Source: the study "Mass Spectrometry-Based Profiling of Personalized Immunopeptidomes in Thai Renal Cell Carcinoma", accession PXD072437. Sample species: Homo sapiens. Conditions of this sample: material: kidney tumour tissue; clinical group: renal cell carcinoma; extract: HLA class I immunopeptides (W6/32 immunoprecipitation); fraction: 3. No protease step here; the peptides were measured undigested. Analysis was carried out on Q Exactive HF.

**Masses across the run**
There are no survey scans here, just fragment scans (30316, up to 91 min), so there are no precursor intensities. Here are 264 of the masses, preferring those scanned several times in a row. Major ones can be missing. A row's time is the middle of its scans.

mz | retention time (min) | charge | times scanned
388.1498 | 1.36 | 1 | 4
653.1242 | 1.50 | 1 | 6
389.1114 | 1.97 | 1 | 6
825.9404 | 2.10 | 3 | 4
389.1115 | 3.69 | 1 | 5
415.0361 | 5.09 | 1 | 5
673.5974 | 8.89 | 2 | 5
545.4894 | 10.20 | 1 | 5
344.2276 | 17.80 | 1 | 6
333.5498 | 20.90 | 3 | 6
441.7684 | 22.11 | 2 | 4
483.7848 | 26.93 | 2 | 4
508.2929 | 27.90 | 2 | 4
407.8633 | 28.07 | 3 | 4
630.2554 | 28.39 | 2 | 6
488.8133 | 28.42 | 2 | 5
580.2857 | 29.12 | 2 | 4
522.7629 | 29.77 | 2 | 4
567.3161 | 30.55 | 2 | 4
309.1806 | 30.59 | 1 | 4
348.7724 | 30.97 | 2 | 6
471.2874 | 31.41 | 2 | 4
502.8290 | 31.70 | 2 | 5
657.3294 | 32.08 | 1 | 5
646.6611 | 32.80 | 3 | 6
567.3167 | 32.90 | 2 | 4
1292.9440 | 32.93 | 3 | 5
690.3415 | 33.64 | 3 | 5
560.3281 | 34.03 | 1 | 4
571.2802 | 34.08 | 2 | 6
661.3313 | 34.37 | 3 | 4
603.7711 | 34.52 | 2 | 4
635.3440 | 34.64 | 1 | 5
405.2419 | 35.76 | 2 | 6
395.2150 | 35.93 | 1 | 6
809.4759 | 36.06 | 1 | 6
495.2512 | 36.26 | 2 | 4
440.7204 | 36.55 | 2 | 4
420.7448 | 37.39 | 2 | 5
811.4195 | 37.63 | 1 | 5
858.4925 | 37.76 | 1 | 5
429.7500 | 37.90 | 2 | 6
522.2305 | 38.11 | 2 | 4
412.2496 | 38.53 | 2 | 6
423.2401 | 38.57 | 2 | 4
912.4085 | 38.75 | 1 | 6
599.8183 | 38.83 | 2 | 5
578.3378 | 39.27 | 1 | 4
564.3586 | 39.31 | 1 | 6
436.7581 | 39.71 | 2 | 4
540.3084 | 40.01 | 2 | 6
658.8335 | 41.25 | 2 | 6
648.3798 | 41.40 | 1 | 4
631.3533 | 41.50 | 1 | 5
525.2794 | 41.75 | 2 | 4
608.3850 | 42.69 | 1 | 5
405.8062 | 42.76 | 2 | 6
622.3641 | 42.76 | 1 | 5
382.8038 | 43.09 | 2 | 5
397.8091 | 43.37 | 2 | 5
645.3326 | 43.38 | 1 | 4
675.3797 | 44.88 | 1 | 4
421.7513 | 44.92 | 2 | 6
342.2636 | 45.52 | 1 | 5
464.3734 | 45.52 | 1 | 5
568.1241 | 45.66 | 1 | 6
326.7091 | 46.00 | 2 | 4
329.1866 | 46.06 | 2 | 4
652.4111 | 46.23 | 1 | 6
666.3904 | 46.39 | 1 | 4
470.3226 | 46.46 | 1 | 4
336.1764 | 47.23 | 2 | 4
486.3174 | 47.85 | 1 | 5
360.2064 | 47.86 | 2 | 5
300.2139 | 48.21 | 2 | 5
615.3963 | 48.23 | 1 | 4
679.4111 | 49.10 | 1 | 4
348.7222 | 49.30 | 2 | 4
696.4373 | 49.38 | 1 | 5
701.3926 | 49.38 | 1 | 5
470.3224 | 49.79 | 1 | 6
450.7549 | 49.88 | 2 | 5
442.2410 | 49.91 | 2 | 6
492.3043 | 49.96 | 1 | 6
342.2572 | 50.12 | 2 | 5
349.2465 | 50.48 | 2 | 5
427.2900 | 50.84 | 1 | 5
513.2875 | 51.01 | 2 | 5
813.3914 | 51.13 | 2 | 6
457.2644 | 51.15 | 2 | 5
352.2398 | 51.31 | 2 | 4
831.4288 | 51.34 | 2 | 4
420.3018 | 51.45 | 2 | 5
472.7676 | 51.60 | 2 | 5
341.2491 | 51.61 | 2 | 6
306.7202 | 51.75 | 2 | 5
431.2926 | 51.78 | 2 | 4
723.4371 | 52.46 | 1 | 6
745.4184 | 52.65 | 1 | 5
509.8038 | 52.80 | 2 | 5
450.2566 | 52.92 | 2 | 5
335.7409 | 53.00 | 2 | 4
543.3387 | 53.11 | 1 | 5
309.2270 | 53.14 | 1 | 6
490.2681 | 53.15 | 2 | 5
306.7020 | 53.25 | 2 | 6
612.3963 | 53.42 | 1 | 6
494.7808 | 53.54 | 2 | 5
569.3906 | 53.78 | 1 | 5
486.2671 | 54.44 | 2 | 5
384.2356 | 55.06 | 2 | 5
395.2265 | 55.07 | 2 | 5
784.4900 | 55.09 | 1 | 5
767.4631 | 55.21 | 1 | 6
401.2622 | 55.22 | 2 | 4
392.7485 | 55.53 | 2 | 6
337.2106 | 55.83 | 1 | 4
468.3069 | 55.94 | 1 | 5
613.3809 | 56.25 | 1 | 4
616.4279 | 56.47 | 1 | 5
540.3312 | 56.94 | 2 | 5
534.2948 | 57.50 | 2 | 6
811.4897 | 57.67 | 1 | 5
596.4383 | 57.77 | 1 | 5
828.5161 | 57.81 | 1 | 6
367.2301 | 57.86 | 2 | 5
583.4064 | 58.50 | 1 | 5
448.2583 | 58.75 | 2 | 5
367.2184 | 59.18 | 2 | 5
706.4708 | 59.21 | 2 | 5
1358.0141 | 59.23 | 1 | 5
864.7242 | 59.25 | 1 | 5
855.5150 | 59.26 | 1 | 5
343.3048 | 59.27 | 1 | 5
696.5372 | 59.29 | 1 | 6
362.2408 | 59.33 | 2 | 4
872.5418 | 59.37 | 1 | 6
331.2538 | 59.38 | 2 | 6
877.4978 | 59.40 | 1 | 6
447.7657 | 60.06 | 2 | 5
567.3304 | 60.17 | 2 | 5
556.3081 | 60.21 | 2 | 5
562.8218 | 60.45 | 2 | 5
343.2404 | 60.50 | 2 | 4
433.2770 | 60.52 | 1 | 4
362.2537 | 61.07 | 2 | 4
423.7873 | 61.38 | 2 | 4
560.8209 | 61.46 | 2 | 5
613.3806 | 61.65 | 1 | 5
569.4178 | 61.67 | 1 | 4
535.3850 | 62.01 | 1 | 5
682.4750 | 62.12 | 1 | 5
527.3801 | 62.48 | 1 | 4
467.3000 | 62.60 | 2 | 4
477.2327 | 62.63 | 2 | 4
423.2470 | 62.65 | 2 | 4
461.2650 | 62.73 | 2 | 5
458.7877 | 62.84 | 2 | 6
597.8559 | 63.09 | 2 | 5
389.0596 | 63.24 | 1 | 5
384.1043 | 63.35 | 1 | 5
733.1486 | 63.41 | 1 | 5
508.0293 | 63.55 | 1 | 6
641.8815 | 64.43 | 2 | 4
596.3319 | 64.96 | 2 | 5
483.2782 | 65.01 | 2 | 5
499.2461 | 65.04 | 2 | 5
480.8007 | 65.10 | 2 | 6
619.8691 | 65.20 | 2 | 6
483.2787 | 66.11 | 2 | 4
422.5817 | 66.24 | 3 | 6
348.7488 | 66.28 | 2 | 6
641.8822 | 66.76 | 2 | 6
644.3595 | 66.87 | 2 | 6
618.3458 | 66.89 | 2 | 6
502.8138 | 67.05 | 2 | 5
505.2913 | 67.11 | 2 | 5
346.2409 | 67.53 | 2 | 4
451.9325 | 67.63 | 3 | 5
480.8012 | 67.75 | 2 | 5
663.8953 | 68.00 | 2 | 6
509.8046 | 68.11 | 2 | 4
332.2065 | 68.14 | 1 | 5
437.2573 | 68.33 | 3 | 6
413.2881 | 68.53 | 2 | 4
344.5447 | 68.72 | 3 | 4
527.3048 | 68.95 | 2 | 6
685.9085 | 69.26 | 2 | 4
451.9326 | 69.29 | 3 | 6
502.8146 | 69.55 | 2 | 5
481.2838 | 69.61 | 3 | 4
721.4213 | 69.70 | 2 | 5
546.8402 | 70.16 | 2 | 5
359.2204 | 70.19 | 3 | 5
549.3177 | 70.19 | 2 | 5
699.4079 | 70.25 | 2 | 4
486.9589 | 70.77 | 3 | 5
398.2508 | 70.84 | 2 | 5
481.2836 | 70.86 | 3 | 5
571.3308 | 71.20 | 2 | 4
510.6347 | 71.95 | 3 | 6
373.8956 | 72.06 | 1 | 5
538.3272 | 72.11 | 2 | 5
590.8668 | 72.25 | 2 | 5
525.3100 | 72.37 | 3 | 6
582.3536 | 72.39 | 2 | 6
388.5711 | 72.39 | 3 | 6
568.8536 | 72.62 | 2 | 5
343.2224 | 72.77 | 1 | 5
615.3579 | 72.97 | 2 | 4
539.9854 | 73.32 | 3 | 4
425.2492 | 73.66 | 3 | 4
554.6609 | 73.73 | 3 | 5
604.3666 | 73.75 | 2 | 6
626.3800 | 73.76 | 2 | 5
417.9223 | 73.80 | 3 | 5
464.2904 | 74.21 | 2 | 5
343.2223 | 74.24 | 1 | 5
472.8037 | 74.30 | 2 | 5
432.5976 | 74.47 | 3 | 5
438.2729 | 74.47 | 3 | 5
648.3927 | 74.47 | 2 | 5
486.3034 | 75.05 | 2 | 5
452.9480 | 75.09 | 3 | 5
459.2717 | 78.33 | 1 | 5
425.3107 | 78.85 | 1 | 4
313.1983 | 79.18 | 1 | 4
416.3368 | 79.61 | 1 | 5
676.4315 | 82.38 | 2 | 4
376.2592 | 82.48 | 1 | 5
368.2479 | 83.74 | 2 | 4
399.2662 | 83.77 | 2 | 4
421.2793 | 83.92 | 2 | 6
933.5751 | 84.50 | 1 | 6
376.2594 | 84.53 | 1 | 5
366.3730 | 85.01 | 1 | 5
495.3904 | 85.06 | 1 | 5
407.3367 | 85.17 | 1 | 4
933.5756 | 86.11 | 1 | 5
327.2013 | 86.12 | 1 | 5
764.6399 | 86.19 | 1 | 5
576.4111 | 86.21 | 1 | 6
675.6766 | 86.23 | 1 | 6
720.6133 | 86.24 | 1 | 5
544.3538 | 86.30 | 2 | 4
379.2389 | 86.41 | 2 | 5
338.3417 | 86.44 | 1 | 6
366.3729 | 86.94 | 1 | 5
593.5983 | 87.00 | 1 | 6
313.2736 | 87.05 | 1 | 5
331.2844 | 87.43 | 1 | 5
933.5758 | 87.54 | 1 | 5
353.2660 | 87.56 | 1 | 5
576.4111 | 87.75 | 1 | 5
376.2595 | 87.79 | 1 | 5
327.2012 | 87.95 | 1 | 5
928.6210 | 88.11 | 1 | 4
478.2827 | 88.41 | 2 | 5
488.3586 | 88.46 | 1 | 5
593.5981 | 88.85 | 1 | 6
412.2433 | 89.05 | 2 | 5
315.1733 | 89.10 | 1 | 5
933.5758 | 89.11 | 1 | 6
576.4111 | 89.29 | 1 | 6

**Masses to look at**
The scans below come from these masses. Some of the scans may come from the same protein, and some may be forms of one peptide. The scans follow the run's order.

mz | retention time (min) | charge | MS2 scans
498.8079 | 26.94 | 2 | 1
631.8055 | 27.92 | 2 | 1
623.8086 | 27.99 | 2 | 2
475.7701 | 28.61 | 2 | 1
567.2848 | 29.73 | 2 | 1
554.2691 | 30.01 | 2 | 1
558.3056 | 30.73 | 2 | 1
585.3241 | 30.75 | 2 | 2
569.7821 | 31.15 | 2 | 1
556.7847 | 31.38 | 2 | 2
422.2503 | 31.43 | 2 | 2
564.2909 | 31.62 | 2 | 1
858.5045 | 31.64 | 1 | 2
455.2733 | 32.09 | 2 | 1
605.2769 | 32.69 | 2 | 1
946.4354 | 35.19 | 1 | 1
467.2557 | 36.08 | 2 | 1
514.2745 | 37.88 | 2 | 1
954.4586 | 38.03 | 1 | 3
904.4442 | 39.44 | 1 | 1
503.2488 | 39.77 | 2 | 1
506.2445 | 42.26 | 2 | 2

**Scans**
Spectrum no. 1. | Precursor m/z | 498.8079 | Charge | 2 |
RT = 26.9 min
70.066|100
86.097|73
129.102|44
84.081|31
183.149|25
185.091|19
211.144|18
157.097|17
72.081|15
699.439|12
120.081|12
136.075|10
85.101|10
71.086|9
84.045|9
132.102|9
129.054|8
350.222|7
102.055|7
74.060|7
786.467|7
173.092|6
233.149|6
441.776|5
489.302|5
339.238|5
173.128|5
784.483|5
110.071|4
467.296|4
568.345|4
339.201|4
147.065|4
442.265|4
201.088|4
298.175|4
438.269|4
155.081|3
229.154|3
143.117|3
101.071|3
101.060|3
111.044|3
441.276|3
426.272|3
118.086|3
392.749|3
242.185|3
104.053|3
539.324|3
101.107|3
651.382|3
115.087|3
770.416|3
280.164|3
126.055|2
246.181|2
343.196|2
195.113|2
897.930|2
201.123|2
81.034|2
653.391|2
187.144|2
Peptide matches:
- LPSPLKQTI | firm, 99%
Assigned peaks: 70.07 Imm-P | 74.06 Imm-T | 84.05 Imm-Q-NH3 | 84.08 Imm-K-NH3 | 86.10 Imm-L/I | 101.07 Imm-Q | 101.11 Imm-K | 132.10 y1 | 157.10 internal PS-CO | 183.15 a2 | 185.09 internal PS | 211.14 b2 | 233.15 y2 | 242.19 internal LK | 280.16 b3-H2O | 298.18 b3 | 339.24 internal PLK | 343.20 y3-H2O | 350.22 y6^2+ | 426.27 internal SPLK | 442.27 y8^2+ | 467.30 internal PLKQ | 489.30 y4 | 568.35 internal PLKQT | 651.38 internal PSPLKQ | 699.44 y6 | 786.47 y7

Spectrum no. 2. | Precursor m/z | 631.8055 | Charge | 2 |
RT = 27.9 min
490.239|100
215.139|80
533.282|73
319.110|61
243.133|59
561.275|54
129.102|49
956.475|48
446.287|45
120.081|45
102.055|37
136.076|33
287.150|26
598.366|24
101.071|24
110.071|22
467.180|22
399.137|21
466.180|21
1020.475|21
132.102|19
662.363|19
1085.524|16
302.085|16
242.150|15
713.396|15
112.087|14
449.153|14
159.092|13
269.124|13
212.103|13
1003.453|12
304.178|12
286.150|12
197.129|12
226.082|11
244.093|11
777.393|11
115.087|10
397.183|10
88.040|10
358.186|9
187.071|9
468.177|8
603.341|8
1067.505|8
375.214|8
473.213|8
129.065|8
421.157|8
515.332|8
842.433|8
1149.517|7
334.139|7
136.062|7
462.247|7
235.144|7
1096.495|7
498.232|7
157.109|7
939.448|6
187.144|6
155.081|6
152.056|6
Peptide matches:
- IENEDM[Oxidation]RVQL | firm, 99%
Assigned peaks: 88.04 Imm-D | 101.07 Imm-Q | 102.06 Imm-E | 112.09 Imm-R-NH3 | 132.10 y1 | 215.14 a2 | 242.15 y2-H2O | 243.13 b2 | 515.33 y4 | 598.37 y5-CH4SO | 662.36 y5 | 713.40 y6-CH4SO | 777.39 y6 | 842.43 y7-CH4SO | 939.45 b8-CH4SO | 956.48 y8-CH4SO | 1003.45 b8 | 1020.48 y8 | 1067.51 b9-CH4SO | 1085.52 y9-CH4SO | 1149.52 y9

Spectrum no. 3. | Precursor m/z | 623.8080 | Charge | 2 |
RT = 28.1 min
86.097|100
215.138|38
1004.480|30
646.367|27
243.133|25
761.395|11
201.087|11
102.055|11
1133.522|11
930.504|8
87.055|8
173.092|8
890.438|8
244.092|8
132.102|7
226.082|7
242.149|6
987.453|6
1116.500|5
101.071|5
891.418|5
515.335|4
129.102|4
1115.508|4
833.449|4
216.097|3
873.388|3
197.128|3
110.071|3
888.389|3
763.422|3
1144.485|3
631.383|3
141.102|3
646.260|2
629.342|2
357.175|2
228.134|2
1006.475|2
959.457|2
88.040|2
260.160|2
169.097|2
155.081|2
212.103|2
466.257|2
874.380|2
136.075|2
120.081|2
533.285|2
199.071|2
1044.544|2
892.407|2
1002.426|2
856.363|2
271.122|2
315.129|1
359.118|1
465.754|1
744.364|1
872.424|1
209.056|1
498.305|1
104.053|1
Compared with scan 2, this peptide measures about 16.00 Da lighter. Shared peaks include scan 2's b2 and y1. Moved by the same mass: that scan's b8 to 987.45, y5 to 646.37, y6 to 761.40, y8 to 1004.48, y9 to 1133.52.
Peptide matches:
- IENEDMRVQL | firm, 99%
Assigned peaks: 86.10 Imm-L/I | 87.06 Imm-N | 88.04 Imm-D | 101.07 Imm-Q | 102.06 Imm-E | 104.05 Imm-M | 132.10 y1 | 215.14 a2 | 216.10 internal EN-CO | 226.08 internal EN-H2O | 228.13 internal VQ | 242.15 y2-H2O | 243.13 b2 | 244.09 internal EN | 260.16 y2 | 357.18 b3 | 359.12 internal NED | 498.31 y4-NH3 | 629.34 y5-NH3 | 646.37 y5 | 744.36 y6-NH3 | 761.40 y6 | 872.42 y7-H2O | 888.39 b7 | 890.44 y7 | 959.46 a8 | 987.45 b8 | 1004.48 y8 | 1115.51 b9 | 1116.50 y9-NH3 | 1133.52 y9

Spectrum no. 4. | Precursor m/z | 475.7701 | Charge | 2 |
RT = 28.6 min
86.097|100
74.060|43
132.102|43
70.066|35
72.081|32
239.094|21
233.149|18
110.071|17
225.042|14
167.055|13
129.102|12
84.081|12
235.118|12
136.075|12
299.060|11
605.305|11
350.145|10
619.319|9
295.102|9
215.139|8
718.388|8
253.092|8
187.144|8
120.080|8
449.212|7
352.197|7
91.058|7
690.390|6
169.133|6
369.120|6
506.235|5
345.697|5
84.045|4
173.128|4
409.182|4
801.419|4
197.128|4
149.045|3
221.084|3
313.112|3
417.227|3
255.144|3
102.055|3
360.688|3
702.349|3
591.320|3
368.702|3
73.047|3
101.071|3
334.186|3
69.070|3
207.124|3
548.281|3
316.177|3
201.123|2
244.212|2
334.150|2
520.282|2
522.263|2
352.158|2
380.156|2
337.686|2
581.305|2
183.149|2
Peptide matches:
- VPHDVGLTI | firm, 98%
Assigned peaks: 70.07 Imm-P | 72.08 Imm-V | 74.06 Imm-T | 86.10 Imm-L/I | 110.07 Imm-H | 132.10 y1 | 169.13 a2 | 197.13 b2 | 207.12 internal PH-CO | 215.14 y2-H2O | 233.15 y2 | 235.12 internal PH | 253.09 internal HD | 316.18 b3-H2O | 334.19 b3 | 350.15 internal PHD | 352.16 internal HDV | 368.70 y7-H2O^2+ | 409.18 internal HDVG | 417.23 y8-H2O^2+ | 449.21 b4 | 506.24 internal PHDVG | 520.28 a5 | 548.28 b5 | 605.31 b6 | 619.32 internal PHDVGL | 690.39 a7 | 718.39 b7 | 801.42 b8-H2O

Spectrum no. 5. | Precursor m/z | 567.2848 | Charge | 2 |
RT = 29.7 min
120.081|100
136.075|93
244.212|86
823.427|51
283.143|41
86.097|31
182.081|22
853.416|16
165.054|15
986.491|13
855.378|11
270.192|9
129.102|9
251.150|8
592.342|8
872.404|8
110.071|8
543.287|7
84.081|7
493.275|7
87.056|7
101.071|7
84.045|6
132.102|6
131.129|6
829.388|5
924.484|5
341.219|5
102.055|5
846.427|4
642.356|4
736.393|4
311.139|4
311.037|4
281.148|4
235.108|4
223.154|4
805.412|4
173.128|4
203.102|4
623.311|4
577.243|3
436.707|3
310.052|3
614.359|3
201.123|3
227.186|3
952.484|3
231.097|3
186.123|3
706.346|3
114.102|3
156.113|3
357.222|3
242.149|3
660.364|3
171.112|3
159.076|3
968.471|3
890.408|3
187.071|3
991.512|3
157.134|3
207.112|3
Peptide matches:
- FYSIRGEVY | firm, 99%
Assigned peaks: 84.05 Imm-E-H2O | 86.10 Imm-L/I | 102.06 Imm-E | 120.08 Imm-F | 136.08 Imm-Y | 159.08 internal GE-CO | 173.13 internal SI-CO | 182.08 y1 | 187.07 internal GE | 201.12 internal SI | 270.19 internal IR | 281.15 y2 | 283.14 a2 | 311.14 b2 | 357.22 internal SIR | 623.31 y5 | 736.39 y6 | 805.41 y7-H2O | 823.43 y7 | 853.42 b7 | 924.48 a8 | 952.48 b8 | 968.47 y8-H2O | 986.49 y8

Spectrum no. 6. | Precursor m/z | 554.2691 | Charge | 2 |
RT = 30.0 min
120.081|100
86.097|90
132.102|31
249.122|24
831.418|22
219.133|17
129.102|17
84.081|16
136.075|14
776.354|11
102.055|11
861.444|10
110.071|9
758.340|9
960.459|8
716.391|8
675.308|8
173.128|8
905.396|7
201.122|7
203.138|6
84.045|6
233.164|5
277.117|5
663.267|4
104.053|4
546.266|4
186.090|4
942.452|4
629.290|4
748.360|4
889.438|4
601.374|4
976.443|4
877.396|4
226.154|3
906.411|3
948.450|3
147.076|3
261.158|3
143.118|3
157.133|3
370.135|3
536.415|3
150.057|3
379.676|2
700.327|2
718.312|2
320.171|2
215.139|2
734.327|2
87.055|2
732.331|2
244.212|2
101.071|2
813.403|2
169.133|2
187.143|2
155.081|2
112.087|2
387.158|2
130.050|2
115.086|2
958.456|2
Peptide matches:
- FEDDRIEAL | firm, 99%
Assigned peaks: 84.05 Imm-E-H2O | 86.10 Imm-L/I | 102.06 Imm-E | 112.09 Imm-R-NH3 | 120.08 Imm-F | 132.10 y1 | 203.14 y2 | 249.12 a2 | 277.12 b2 | 379.68 b6-H2O^2+ | 387.16 internal DDR | 663.27 b5 | 716.39 y6 | 748.36 a6 | 758.34 b6-H2O | 776.35 b6 | 813.40 y7-H2O | 831.42 y7 | 905.40 b7 | 942.45 y8-H2O | 960.46 y8

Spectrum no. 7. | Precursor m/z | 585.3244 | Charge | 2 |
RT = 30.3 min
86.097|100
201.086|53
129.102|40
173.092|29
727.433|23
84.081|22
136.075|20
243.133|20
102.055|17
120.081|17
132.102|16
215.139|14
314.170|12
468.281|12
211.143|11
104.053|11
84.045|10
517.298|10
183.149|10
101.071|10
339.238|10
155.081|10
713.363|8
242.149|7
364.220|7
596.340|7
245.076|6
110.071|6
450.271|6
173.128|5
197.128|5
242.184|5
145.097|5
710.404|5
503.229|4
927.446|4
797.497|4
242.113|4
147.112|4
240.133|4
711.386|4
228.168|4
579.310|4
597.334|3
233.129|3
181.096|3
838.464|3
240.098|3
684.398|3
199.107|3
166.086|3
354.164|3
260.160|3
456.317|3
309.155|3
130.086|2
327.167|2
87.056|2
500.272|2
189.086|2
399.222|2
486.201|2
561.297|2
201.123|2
Peptide matches:
- AELEPLKEQL | firm, 99%
Assigned peaks: 84.05 Imm-E-H2O | 84.08 Imm-K-NH3 | 86.10 Imm-L/I | 101.07 Imm-Q | 102.06 Imm-E | 132.10 y1 | 173.09 a2 | 183.15 internal PL-CO | 201.09 b2 | 211.14 internal PL | 242.15 y2-H2O | 242.18 internal LK | 243.13 y2-NH3 | 260.16 y2 | 314.17 b3 | 339.24 internal PLK | 364.22 y6^2+ | 468.28 internal EPLK | 500.27 y4-NH3 | 517.30 y4 | 596.34 internal PLKEQ | 710.40 y6-NH3 | 727.43 y6 | 838.46 y7-H2O

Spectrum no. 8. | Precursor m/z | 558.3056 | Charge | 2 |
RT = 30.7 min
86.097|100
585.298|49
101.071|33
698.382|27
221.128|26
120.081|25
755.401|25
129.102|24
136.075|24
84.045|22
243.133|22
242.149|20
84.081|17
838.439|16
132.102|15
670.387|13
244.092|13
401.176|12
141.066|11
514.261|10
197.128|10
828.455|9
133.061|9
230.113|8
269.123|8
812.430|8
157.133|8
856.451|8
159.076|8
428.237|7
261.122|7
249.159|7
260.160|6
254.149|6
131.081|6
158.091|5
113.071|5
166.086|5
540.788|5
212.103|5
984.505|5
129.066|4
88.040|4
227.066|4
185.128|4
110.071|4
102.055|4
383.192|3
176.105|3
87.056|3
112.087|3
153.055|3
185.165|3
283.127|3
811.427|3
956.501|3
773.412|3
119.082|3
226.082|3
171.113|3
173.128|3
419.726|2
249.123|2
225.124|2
Peptide matches:
- REDLALGTQL | firm, 99%
Assigned peaks: 84.05 Imm-E-H2O | 86.10 Imm-L/I | 88.04 Imm-D | 101.07 Imm-Q | 102.06 Imm-E | 112.09 Imm-R-NH3 | 131.08 internal GT-CO | 132.10 y1 | 141.07 internal GT-H2O | 157.13 internal LA-CO | 159.08 internal GT | 171.11 internal LG | 185.13 internal LA | 212.10 internal TQ-H2O | 230.11 internal TQ | 242.15 y2-H2O | 243.13 y2-NH3 | 260.16 y2 | 269.12 b2-NH3 | 401.18 b3 | 419.73 b8-H2O^2+ | 514.26 b4 | 585.30 b5 | 670.39 a6 | 698.38 b6 | 755.40 b7 | 828.46 a8 | 838.44 b8-H2O | 856.45 b8 | 984.51 b9

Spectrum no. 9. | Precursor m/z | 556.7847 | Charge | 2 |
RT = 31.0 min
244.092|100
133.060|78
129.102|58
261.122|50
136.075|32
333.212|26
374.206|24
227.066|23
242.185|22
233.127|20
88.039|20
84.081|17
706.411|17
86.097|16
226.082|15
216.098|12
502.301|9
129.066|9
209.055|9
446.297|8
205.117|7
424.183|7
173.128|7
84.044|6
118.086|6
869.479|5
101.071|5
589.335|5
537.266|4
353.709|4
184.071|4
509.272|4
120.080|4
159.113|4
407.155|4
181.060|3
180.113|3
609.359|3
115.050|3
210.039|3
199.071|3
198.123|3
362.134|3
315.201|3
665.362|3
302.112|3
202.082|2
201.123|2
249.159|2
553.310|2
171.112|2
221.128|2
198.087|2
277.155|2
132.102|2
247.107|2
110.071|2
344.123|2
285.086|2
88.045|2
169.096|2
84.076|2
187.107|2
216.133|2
Peptide matches:
- DQYPYLKSV | firm, 99%
Assigned peaks: 84.04 Imm-Q-NH3 | 84.08 Imm-K-NH3 | 86.10 Imm-L/I | 88.04 a1 | 101.07 Imm-Q | 118.09 y1 | 136.08 Imm-Y | 187.11 y2-H2O | 198.12 internal KS-H2O | 205.12 y2 | 216.10 a2 | 216.13 internal KS | 226.08 b2-H2O | 227.07 b2-NH3 | 233.13 internal YP-CO | 242.19 internal LK | 244.09 b2 | 249.16 internal YL-CO | 261.12 internal YP | 277.16 internal YL | 315.20 y3-H2O | 333.21 y3 | 353.71 y6^2+ | 374.21 internal PYL | 407.16 b3 | 424.18 internal YPY | 446.30 y4 | 502.30 internal PYLK | 537.27 internal YPYL | 589.34 internal PYLKS | 609.36 y5 | 706.41 y6 | 869.48 y7

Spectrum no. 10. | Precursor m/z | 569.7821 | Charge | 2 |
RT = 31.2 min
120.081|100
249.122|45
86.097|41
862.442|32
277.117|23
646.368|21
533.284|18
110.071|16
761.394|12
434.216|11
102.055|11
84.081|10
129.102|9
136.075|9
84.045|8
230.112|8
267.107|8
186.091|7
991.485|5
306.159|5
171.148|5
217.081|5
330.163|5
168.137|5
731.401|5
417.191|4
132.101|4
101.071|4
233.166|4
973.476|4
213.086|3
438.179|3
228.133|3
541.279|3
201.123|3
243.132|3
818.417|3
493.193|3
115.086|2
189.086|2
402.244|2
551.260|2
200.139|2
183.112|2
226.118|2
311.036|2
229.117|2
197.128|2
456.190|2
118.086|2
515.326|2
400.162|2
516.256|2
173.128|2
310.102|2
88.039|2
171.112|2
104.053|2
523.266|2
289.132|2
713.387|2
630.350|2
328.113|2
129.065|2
Peptide matches:
- FETDIVQRM | firm, 99%
Assigned peaks: 84.05 Imm-E-H2O | 86.10 Imm-L/I | 88.04 Imm-D | 101.07 Imm-Q | 102.06 Imm-E | 104.05 Imm-M | 120.08 Imm-F | 189.09 internal TD-CO | 200.14 internal VQ-CO | 201.12 internal DI-CO | 217.08 internal TD | 228.13 internal VQ | 229.12 internal DI | 249.12 a2 | 277.12 b2 | 289.13 y2-NH3 | 306.16 y2 | 330.16 internal TDI | 417.19 y3-NH3 | 434.22 y3 | 493.19 b4 | 516.26 y4-NH3 | 533.28 y4 | 646.37 y5 | 761.39 y6 | 862.44 y7 | 973.48 y8-H2O | 991.49 y8

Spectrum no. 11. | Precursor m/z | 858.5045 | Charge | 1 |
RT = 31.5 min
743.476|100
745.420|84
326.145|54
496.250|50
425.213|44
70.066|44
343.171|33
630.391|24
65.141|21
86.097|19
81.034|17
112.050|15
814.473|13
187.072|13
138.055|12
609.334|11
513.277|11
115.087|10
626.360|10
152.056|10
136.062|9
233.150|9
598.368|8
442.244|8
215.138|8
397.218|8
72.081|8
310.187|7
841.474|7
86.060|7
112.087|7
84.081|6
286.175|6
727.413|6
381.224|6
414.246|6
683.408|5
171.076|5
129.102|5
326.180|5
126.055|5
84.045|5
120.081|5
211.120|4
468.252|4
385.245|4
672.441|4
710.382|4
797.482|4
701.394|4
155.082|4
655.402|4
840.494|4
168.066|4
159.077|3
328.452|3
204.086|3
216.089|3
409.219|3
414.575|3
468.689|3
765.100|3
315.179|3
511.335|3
Peptide matches:
- DARVAITI | firm, 99%
Assigned peaks: 72.08 Imm-V | 86.10 Imm-L/I | 112.09 Imm-R-NH3 | 159.08 a2 | 187.07 b2 | 215.14 y2-H2O | 233.15 y2 | 286.18 internal AIT | 315.18 a3 | 343.17 b3 | 385.25 internal VAIT | 414.25 a4 | 425.21 b4-NH3 | 442.24 b4 | 496.25 b5-NH3 | 513.28 b5 | 598.37 a6 | 609.33 b6-NH3 | 626.36 b6 | 655.40 y6-NH3 | 672.44 y6 | 710.38 b7-NH3 | 727.41 b7 | 743.48 y7 | 840.49 prec-H2O | 841.47 prec-NH3

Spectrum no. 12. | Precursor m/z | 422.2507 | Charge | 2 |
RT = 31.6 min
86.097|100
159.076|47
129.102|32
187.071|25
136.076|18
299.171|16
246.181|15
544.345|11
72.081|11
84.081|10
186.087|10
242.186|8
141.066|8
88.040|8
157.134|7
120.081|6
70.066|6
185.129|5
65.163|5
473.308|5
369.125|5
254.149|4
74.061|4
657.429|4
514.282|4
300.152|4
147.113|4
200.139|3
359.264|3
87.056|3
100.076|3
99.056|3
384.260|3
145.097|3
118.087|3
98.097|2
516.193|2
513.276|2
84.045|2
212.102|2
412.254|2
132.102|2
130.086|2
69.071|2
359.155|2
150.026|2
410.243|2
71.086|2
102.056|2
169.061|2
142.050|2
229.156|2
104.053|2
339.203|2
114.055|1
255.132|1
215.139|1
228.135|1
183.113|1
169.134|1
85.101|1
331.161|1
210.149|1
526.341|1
Peptide matches:
- DALANLKV | good, 85%
- DALLGQVK | speculative, 10%
Different peptides fit this precursor.
Assigned peaks, assuming the first: 72.08 Imm-V | 84.08 Imm-K-NH3 | 86.10 Imm-L/I | 87.06 Imm-N | 88.04 a1 | 100.08 y1-H2O | 118.09 y1 | 157.13 internal AL-CO | 159.08 a2 | 169.06 b2-H2O | 185.13 internal AL | 186.09 internal AN | 187.07 b2 | 200.14 internal NL-CO | 228.14 internal NL | 229.16 y2-NH3 | 242.19 internal LK | 246.18 y2 | 299.17 internal LAN | 300.15 b3 | 359.26 y3 | 412.25 internal LANL | 473.31 y4 | 544.35 y5 | 657.43 y6

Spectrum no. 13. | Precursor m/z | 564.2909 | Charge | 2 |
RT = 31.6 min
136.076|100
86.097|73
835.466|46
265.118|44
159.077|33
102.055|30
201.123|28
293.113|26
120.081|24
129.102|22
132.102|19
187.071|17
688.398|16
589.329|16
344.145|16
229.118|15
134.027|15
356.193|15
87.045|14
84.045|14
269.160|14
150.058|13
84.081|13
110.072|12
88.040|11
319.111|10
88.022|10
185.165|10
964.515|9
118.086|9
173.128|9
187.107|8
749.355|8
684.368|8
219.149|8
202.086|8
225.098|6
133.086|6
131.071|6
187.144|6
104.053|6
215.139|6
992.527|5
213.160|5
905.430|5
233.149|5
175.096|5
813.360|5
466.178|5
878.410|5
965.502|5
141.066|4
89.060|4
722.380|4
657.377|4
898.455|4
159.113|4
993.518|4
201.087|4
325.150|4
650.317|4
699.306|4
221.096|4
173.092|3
Peptide matches:
- YEFVTREAL | firm, 99%
Assigned peaks: 84.05 Imm-E-H2O | 86.10 Imm-L/I | 102.06 Imm-E | 120.08 Imm-F | 132.10 y1 | 136.08 Imm-Y | 173.09 internal EA-CO | 173.13 internal VT-CO | 201.09 internal EA | 201.12 internal VT | 265.12 a2 | 293.11 b2 | 589.33 y5 | 688.40 y6 | 835.47 y7 | 964.52 y8

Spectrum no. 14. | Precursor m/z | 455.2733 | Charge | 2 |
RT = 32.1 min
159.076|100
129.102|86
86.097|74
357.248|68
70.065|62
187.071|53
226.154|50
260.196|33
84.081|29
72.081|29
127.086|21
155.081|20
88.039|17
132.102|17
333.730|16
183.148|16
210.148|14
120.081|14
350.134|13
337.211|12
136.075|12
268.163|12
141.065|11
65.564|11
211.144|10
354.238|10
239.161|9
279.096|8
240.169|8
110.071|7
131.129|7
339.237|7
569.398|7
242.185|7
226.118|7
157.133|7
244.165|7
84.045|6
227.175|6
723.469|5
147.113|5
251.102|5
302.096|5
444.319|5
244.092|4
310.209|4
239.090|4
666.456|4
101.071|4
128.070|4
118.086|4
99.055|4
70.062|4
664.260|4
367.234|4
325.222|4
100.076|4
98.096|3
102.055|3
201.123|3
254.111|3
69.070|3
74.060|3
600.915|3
Peptide matches:
- DAGPIVPKI | firm, 99%
Assigned peaks: 70.07 Imm-P | 72.08 Imm-V | 84.08 Imm-K-NH3 | 86.10 Imm-L/I | 88.04 a1 | 127.09 internal GP-CO | 132.10 y1 | 155.08 internal GP | 159.08 a2 | 183.15 internal PI-CO | 187.07 b2 | 211.14 internal PI | 226.12 internal AGP | 226.15 internal PK | 242.19 y2-H2O | 244.09 b3 | 260.20 y2 | 268.16 internal GPI | 310.21 internal PIV | 325.22 internal VPK | 333.73 y6^2+ | 339.24 y3-H2O | 357.25 y3 | 367.23 internal GPIV | 569.40 y5 | 666.46 y6 | 723.47 y7

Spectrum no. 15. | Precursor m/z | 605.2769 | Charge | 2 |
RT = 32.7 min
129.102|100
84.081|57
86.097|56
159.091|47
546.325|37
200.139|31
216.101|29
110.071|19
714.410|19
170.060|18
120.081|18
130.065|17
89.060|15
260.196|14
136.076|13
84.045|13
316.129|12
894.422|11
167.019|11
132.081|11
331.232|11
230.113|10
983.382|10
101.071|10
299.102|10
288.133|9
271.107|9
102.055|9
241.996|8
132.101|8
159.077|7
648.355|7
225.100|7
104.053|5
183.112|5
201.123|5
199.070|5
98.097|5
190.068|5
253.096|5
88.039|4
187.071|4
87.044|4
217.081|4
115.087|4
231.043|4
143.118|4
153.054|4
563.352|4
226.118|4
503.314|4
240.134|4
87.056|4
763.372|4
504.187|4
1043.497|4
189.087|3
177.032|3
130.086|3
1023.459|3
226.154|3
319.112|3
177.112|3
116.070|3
Peptide matches:
- WEMDTSEAKL | firm, 99%
Assigned peaks: 84.05 Imm-E-H2O | 84.08 Imm-K-NH3 | 86.10 Imm-L/I | 88.04 Imm-D | 102.06 Imm-E | 104.05 Imm-M | 132.10 y1 | 159.09 Imm-W | 260.20 y2 | 288.13 a2 | 316.13 b2 | 331.23 y3 | 648.36 y6 | 763.37 y7 | 894.42 y8 | 1023.46 y9

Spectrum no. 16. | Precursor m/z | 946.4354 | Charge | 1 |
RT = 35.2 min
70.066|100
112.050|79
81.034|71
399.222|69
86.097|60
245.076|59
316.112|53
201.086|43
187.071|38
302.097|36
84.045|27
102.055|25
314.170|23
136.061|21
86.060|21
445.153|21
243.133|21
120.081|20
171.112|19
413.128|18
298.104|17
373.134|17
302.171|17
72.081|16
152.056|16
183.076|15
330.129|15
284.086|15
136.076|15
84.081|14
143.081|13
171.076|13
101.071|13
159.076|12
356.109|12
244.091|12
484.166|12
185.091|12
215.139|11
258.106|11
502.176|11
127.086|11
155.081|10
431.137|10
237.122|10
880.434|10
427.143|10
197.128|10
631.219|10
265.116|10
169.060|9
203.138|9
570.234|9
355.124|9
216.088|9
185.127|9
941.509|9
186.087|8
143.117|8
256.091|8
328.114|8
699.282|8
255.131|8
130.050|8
Peptide matches:
- GEDEAELAL | firm, 99%
Assigned peaks: 84.05 Imm-E-H2O | 86.10 Imm-L/I | 102.06 Imm-E | 159.08 a2 | 185.13 y2-H2O | 187.07 b2 | 203.14 y2 | 302.10 b3 | 413.13 b4-H2O | 431.14 b4 | 484.17 b5-H2O | 502.18 b5 | 631.22 b6

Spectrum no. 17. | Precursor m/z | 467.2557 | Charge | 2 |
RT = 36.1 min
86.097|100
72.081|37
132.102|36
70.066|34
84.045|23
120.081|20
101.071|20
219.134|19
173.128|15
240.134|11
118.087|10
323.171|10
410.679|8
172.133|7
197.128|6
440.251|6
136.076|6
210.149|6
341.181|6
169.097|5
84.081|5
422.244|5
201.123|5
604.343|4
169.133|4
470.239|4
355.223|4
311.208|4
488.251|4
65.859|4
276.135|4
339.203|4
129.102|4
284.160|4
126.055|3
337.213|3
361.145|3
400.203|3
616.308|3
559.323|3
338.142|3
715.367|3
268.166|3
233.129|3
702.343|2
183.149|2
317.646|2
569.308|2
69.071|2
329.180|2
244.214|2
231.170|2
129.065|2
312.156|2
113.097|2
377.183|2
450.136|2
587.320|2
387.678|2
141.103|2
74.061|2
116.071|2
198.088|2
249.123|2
Peptide matches:
- VPAATFQSI | firm, 99%
Assigned peaks: 70.07 Imm-P | 72.08 Imm-V | 74.06 Imm-T | 84.05 Imm-Q-NH3 | 86.10 Imm-L/I | 101.07 Imm-Q | 120.08 Imm-F | 132.10 y1 | 141.10 internal PA-CO | 169.10 internal PA | 169.13 a2 | 197.13 b2 | 201.12 y2-H2O | 219.13 y2 | 240.13 internal PAA | 249.12 internal TF | 268.17 b3 | 276.14 internal FQ | 311.21 a4 | 329.18 y3-H2O | 339.20 b4 | 341.18 internal PAAT | 377.18 internal TFQ | 422.24 b5-H2O | 440.25 b5 | 488.25 internal PAATF | 559.32 a6 | 569.31 b6-H2O | 587.32 b6 | 616.31 internal PAATFQ

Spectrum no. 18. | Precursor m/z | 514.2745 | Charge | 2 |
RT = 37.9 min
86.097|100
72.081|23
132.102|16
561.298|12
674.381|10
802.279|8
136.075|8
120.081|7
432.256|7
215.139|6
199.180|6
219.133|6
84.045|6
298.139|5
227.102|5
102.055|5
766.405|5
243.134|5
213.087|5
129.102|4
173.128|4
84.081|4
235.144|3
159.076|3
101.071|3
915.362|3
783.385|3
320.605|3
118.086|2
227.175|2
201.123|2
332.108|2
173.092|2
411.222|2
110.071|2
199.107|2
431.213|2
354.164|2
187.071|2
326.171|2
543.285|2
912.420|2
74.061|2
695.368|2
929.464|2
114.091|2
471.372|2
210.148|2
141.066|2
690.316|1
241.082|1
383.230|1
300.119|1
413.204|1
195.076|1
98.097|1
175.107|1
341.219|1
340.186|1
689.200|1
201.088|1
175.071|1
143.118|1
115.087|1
Peptide matches:
- [Gln->pyro-Glu]-QEILERTGV | firm, 99%
Assigned peaks: 72.08 Imm-V | 74.06 Imm-T | 84.05 a1 | 86.10 Imm-L/I | 101.07 Imm-Q | 102.06 Imm-E | 118.09 y1 | 141.07 internal TG-H2O | 159.08 internal TG | 175.11 y2 | 199.18 internal IL-CO | 213.09 a2 | 215.14 internal EI-CO | 227.18 internal IL | 241.08 b2 | 243.13 internal EI | 326.17 a3 | 354.16 b3 | 432.26 y4 | 543.29 y5-H2O | 561.30 y5 | 674.38 y6

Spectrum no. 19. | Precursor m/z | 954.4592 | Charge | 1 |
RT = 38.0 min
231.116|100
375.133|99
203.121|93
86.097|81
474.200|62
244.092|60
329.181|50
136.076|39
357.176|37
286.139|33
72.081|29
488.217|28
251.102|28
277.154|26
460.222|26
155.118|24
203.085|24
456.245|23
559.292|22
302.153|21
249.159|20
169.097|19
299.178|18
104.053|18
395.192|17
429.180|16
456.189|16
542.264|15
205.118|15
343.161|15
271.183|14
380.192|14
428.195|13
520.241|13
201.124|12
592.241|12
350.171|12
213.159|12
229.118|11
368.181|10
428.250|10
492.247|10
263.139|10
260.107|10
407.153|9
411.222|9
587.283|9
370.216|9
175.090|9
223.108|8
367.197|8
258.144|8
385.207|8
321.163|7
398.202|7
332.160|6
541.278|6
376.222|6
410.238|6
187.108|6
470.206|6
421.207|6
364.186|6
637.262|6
Peptide matches:
- VMAGDIYSV | firm, 99%
Assigned peaks: 72.08 Imm-V | 86.10 Imm-L/I | 104.05 Imm-M | 136.08 Imm-Y | 187.11 y2-H2O | 203.12 a2 | 205.12 y2 | 231.12 b2 | 244.09 internal AGD | 260.11 internal MAG | 286.14 internal GDI | 302.15 b3 | 350.17 y3-H2O | 357.18 internal AGDI | 364.19 internal IYS | 368.18 y3 | 375.13 internal MAGD | 456.19 b5-H2O | 474.20 b5 | 559.29 a6 | 587.28 b6

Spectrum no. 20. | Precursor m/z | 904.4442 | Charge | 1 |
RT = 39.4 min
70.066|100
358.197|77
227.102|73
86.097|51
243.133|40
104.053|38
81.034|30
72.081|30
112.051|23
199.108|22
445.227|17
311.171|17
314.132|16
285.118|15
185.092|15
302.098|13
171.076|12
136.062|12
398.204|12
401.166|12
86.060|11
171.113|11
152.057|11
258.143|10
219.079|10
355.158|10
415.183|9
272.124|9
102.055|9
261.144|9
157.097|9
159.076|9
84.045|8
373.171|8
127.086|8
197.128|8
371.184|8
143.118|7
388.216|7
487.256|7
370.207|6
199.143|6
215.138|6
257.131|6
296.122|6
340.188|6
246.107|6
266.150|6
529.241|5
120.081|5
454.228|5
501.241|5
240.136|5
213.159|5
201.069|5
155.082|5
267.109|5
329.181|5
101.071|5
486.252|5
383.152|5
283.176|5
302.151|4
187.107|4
Peptide matches:
- GLMSASPEL | firm, 99%
Assigned peaks: 70.07 Imm-P | 84.05 Imm-E-H2O | 86.10 Imm-L/I | 102.06 Imm-E | 104.05 Imm-M | 143.12 a2 | 171.11 b2 | 243.13 y2-H2O | 246.11 internal SAS | 261.14 y2 | 296.12 internal SPE-H2O | 302.15 b3 | 314.13 internal SPE | 340.19 y3-H2O | 358.20 y3 | 445.23 y4 | 529.24 b6-H2O

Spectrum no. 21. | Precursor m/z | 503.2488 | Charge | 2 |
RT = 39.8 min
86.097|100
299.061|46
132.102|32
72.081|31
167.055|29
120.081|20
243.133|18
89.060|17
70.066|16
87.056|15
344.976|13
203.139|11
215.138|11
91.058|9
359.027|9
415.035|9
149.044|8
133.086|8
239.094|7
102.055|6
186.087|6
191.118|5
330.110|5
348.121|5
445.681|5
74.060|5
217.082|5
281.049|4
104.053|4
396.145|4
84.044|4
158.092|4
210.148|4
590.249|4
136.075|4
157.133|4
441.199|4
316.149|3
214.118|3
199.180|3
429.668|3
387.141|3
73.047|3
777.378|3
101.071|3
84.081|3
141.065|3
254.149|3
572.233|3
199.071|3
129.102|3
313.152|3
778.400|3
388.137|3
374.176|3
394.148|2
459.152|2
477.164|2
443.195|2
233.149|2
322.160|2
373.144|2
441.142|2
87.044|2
Peptide matches:
- IEMSEVNAL | firm, 99%
Assigned peaks: 72.08 Imm-V | 84.04 Imm-E-H2O | 86.10 Imm-L/I | 87.06 Imm-N | 102.06 Imm-E | 104.05 Imm-M | 132.10 y1 | 203.14 y2 | 215.14 a2 | 243.13 b2 | 316.15 internal SEV | 330.11 internal EMS-H2O | 348.12 internal EMS | 374.18 b3 | 443.20 b4-H2O | 477.16 internal EMSE | 572.23 b5-H2O | 590.25 b5

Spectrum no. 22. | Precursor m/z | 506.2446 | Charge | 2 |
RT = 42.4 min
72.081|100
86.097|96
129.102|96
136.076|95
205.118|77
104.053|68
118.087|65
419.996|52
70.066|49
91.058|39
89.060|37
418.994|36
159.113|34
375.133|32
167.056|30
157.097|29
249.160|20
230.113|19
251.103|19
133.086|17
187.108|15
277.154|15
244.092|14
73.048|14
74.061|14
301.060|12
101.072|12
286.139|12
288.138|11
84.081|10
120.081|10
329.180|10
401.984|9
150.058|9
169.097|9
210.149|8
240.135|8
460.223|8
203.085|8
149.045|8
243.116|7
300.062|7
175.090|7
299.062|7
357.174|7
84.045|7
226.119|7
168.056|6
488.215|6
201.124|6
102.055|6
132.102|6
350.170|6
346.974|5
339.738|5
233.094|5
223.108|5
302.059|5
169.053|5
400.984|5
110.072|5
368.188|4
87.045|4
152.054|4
Peptide matches:
- GVMAGDIYSV | good, 95%
Assigned peaks: 72.08 Imm-V | 86.10 Imm-L/I | 104.05 Imm-M | 118.09 y1 | 129.10 a2 | 136.08 Imm-Y | 157.10 b2 | 175.09 internal MA-CO | 187.11 y2-H2O | 203.09 internal MA | 205.12 y2 | 223.11 internal YS-CO | 233.09 internal YS-H2O | 244.09 internal AGD | 249.16 internal IY-CO | 251.10 internal YS | 277.15 internal IY | 286.14 internal GDI | 288.14 b3 | 350.17 y3-H2O | 375.13 internal MAGD

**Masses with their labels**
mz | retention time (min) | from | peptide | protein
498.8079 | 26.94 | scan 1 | LPSPLKQTI | IGHM (or a close relative)
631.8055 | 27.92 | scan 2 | IENEDM[Oxidation]RVQL | DIAPH1
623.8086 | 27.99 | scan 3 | IENEDMRVQL | DIAPH1
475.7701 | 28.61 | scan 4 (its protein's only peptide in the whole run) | VPHDVGLTI | HSPA12B (rests on one peptide)
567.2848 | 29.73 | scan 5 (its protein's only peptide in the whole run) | FYSIRGEVY | RASD1 (rests on one peptide)
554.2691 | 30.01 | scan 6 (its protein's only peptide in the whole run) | FEDDRIEAL | PITRM1 (rests on one peptide)
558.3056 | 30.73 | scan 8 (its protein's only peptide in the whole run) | REDLALGTQL | FHOD3 (rests on one peptide)
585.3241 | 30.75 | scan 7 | AELEPLKEQL | CALCOCO1
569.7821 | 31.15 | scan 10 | FETDIVQRM | AKAP9
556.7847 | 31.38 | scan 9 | DQYPYLKSV | PLIN2
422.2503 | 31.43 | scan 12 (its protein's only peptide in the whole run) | DALANLKV | SARS1 (rests on one peptide)
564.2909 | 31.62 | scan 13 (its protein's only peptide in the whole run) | YEFVTREAL | RLF (rests on one peptide)
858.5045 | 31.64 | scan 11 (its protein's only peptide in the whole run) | DARVAITI | MGRN1 (or a close relative) (rests on one peptide)
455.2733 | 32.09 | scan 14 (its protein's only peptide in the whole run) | DAGPIVPKI | AUTS2 (rests on one peptide)
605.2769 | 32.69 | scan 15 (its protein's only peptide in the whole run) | WEMDTSEAKL | YLPM1 (rests on one peptide)
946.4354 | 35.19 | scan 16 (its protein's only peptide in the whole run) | GEDEAELAL | MAP1S (rests on one peptide)
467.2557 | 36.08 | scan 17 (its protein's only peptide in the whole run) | VPAATFQSI | EP400 (rests on one peptide)
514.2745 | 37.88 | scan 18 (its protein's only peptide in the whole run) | [Gln->pyro-Glu]-QEILERTGV | HDLBP (rests on one peptide)
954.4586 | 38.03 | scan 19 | VMAGDIYSV | PLIN2
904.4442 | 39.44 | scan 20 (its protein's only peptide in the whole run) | GLMSASPEL | PANK4 (rests on one peptide)
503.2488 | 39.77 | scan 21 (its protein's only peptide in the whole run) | IEMSEVNAL | PEX2 (rests on one peptide)
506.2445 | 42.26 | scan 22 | GVMAGDIYSV | PLIN2

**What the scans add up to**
- Scans 9, 19 and 22: 3 peptides of Perilipin-2 (PLIN2, Q99541). These scans cover residues 38-46 and 347-356 of its 437 residues.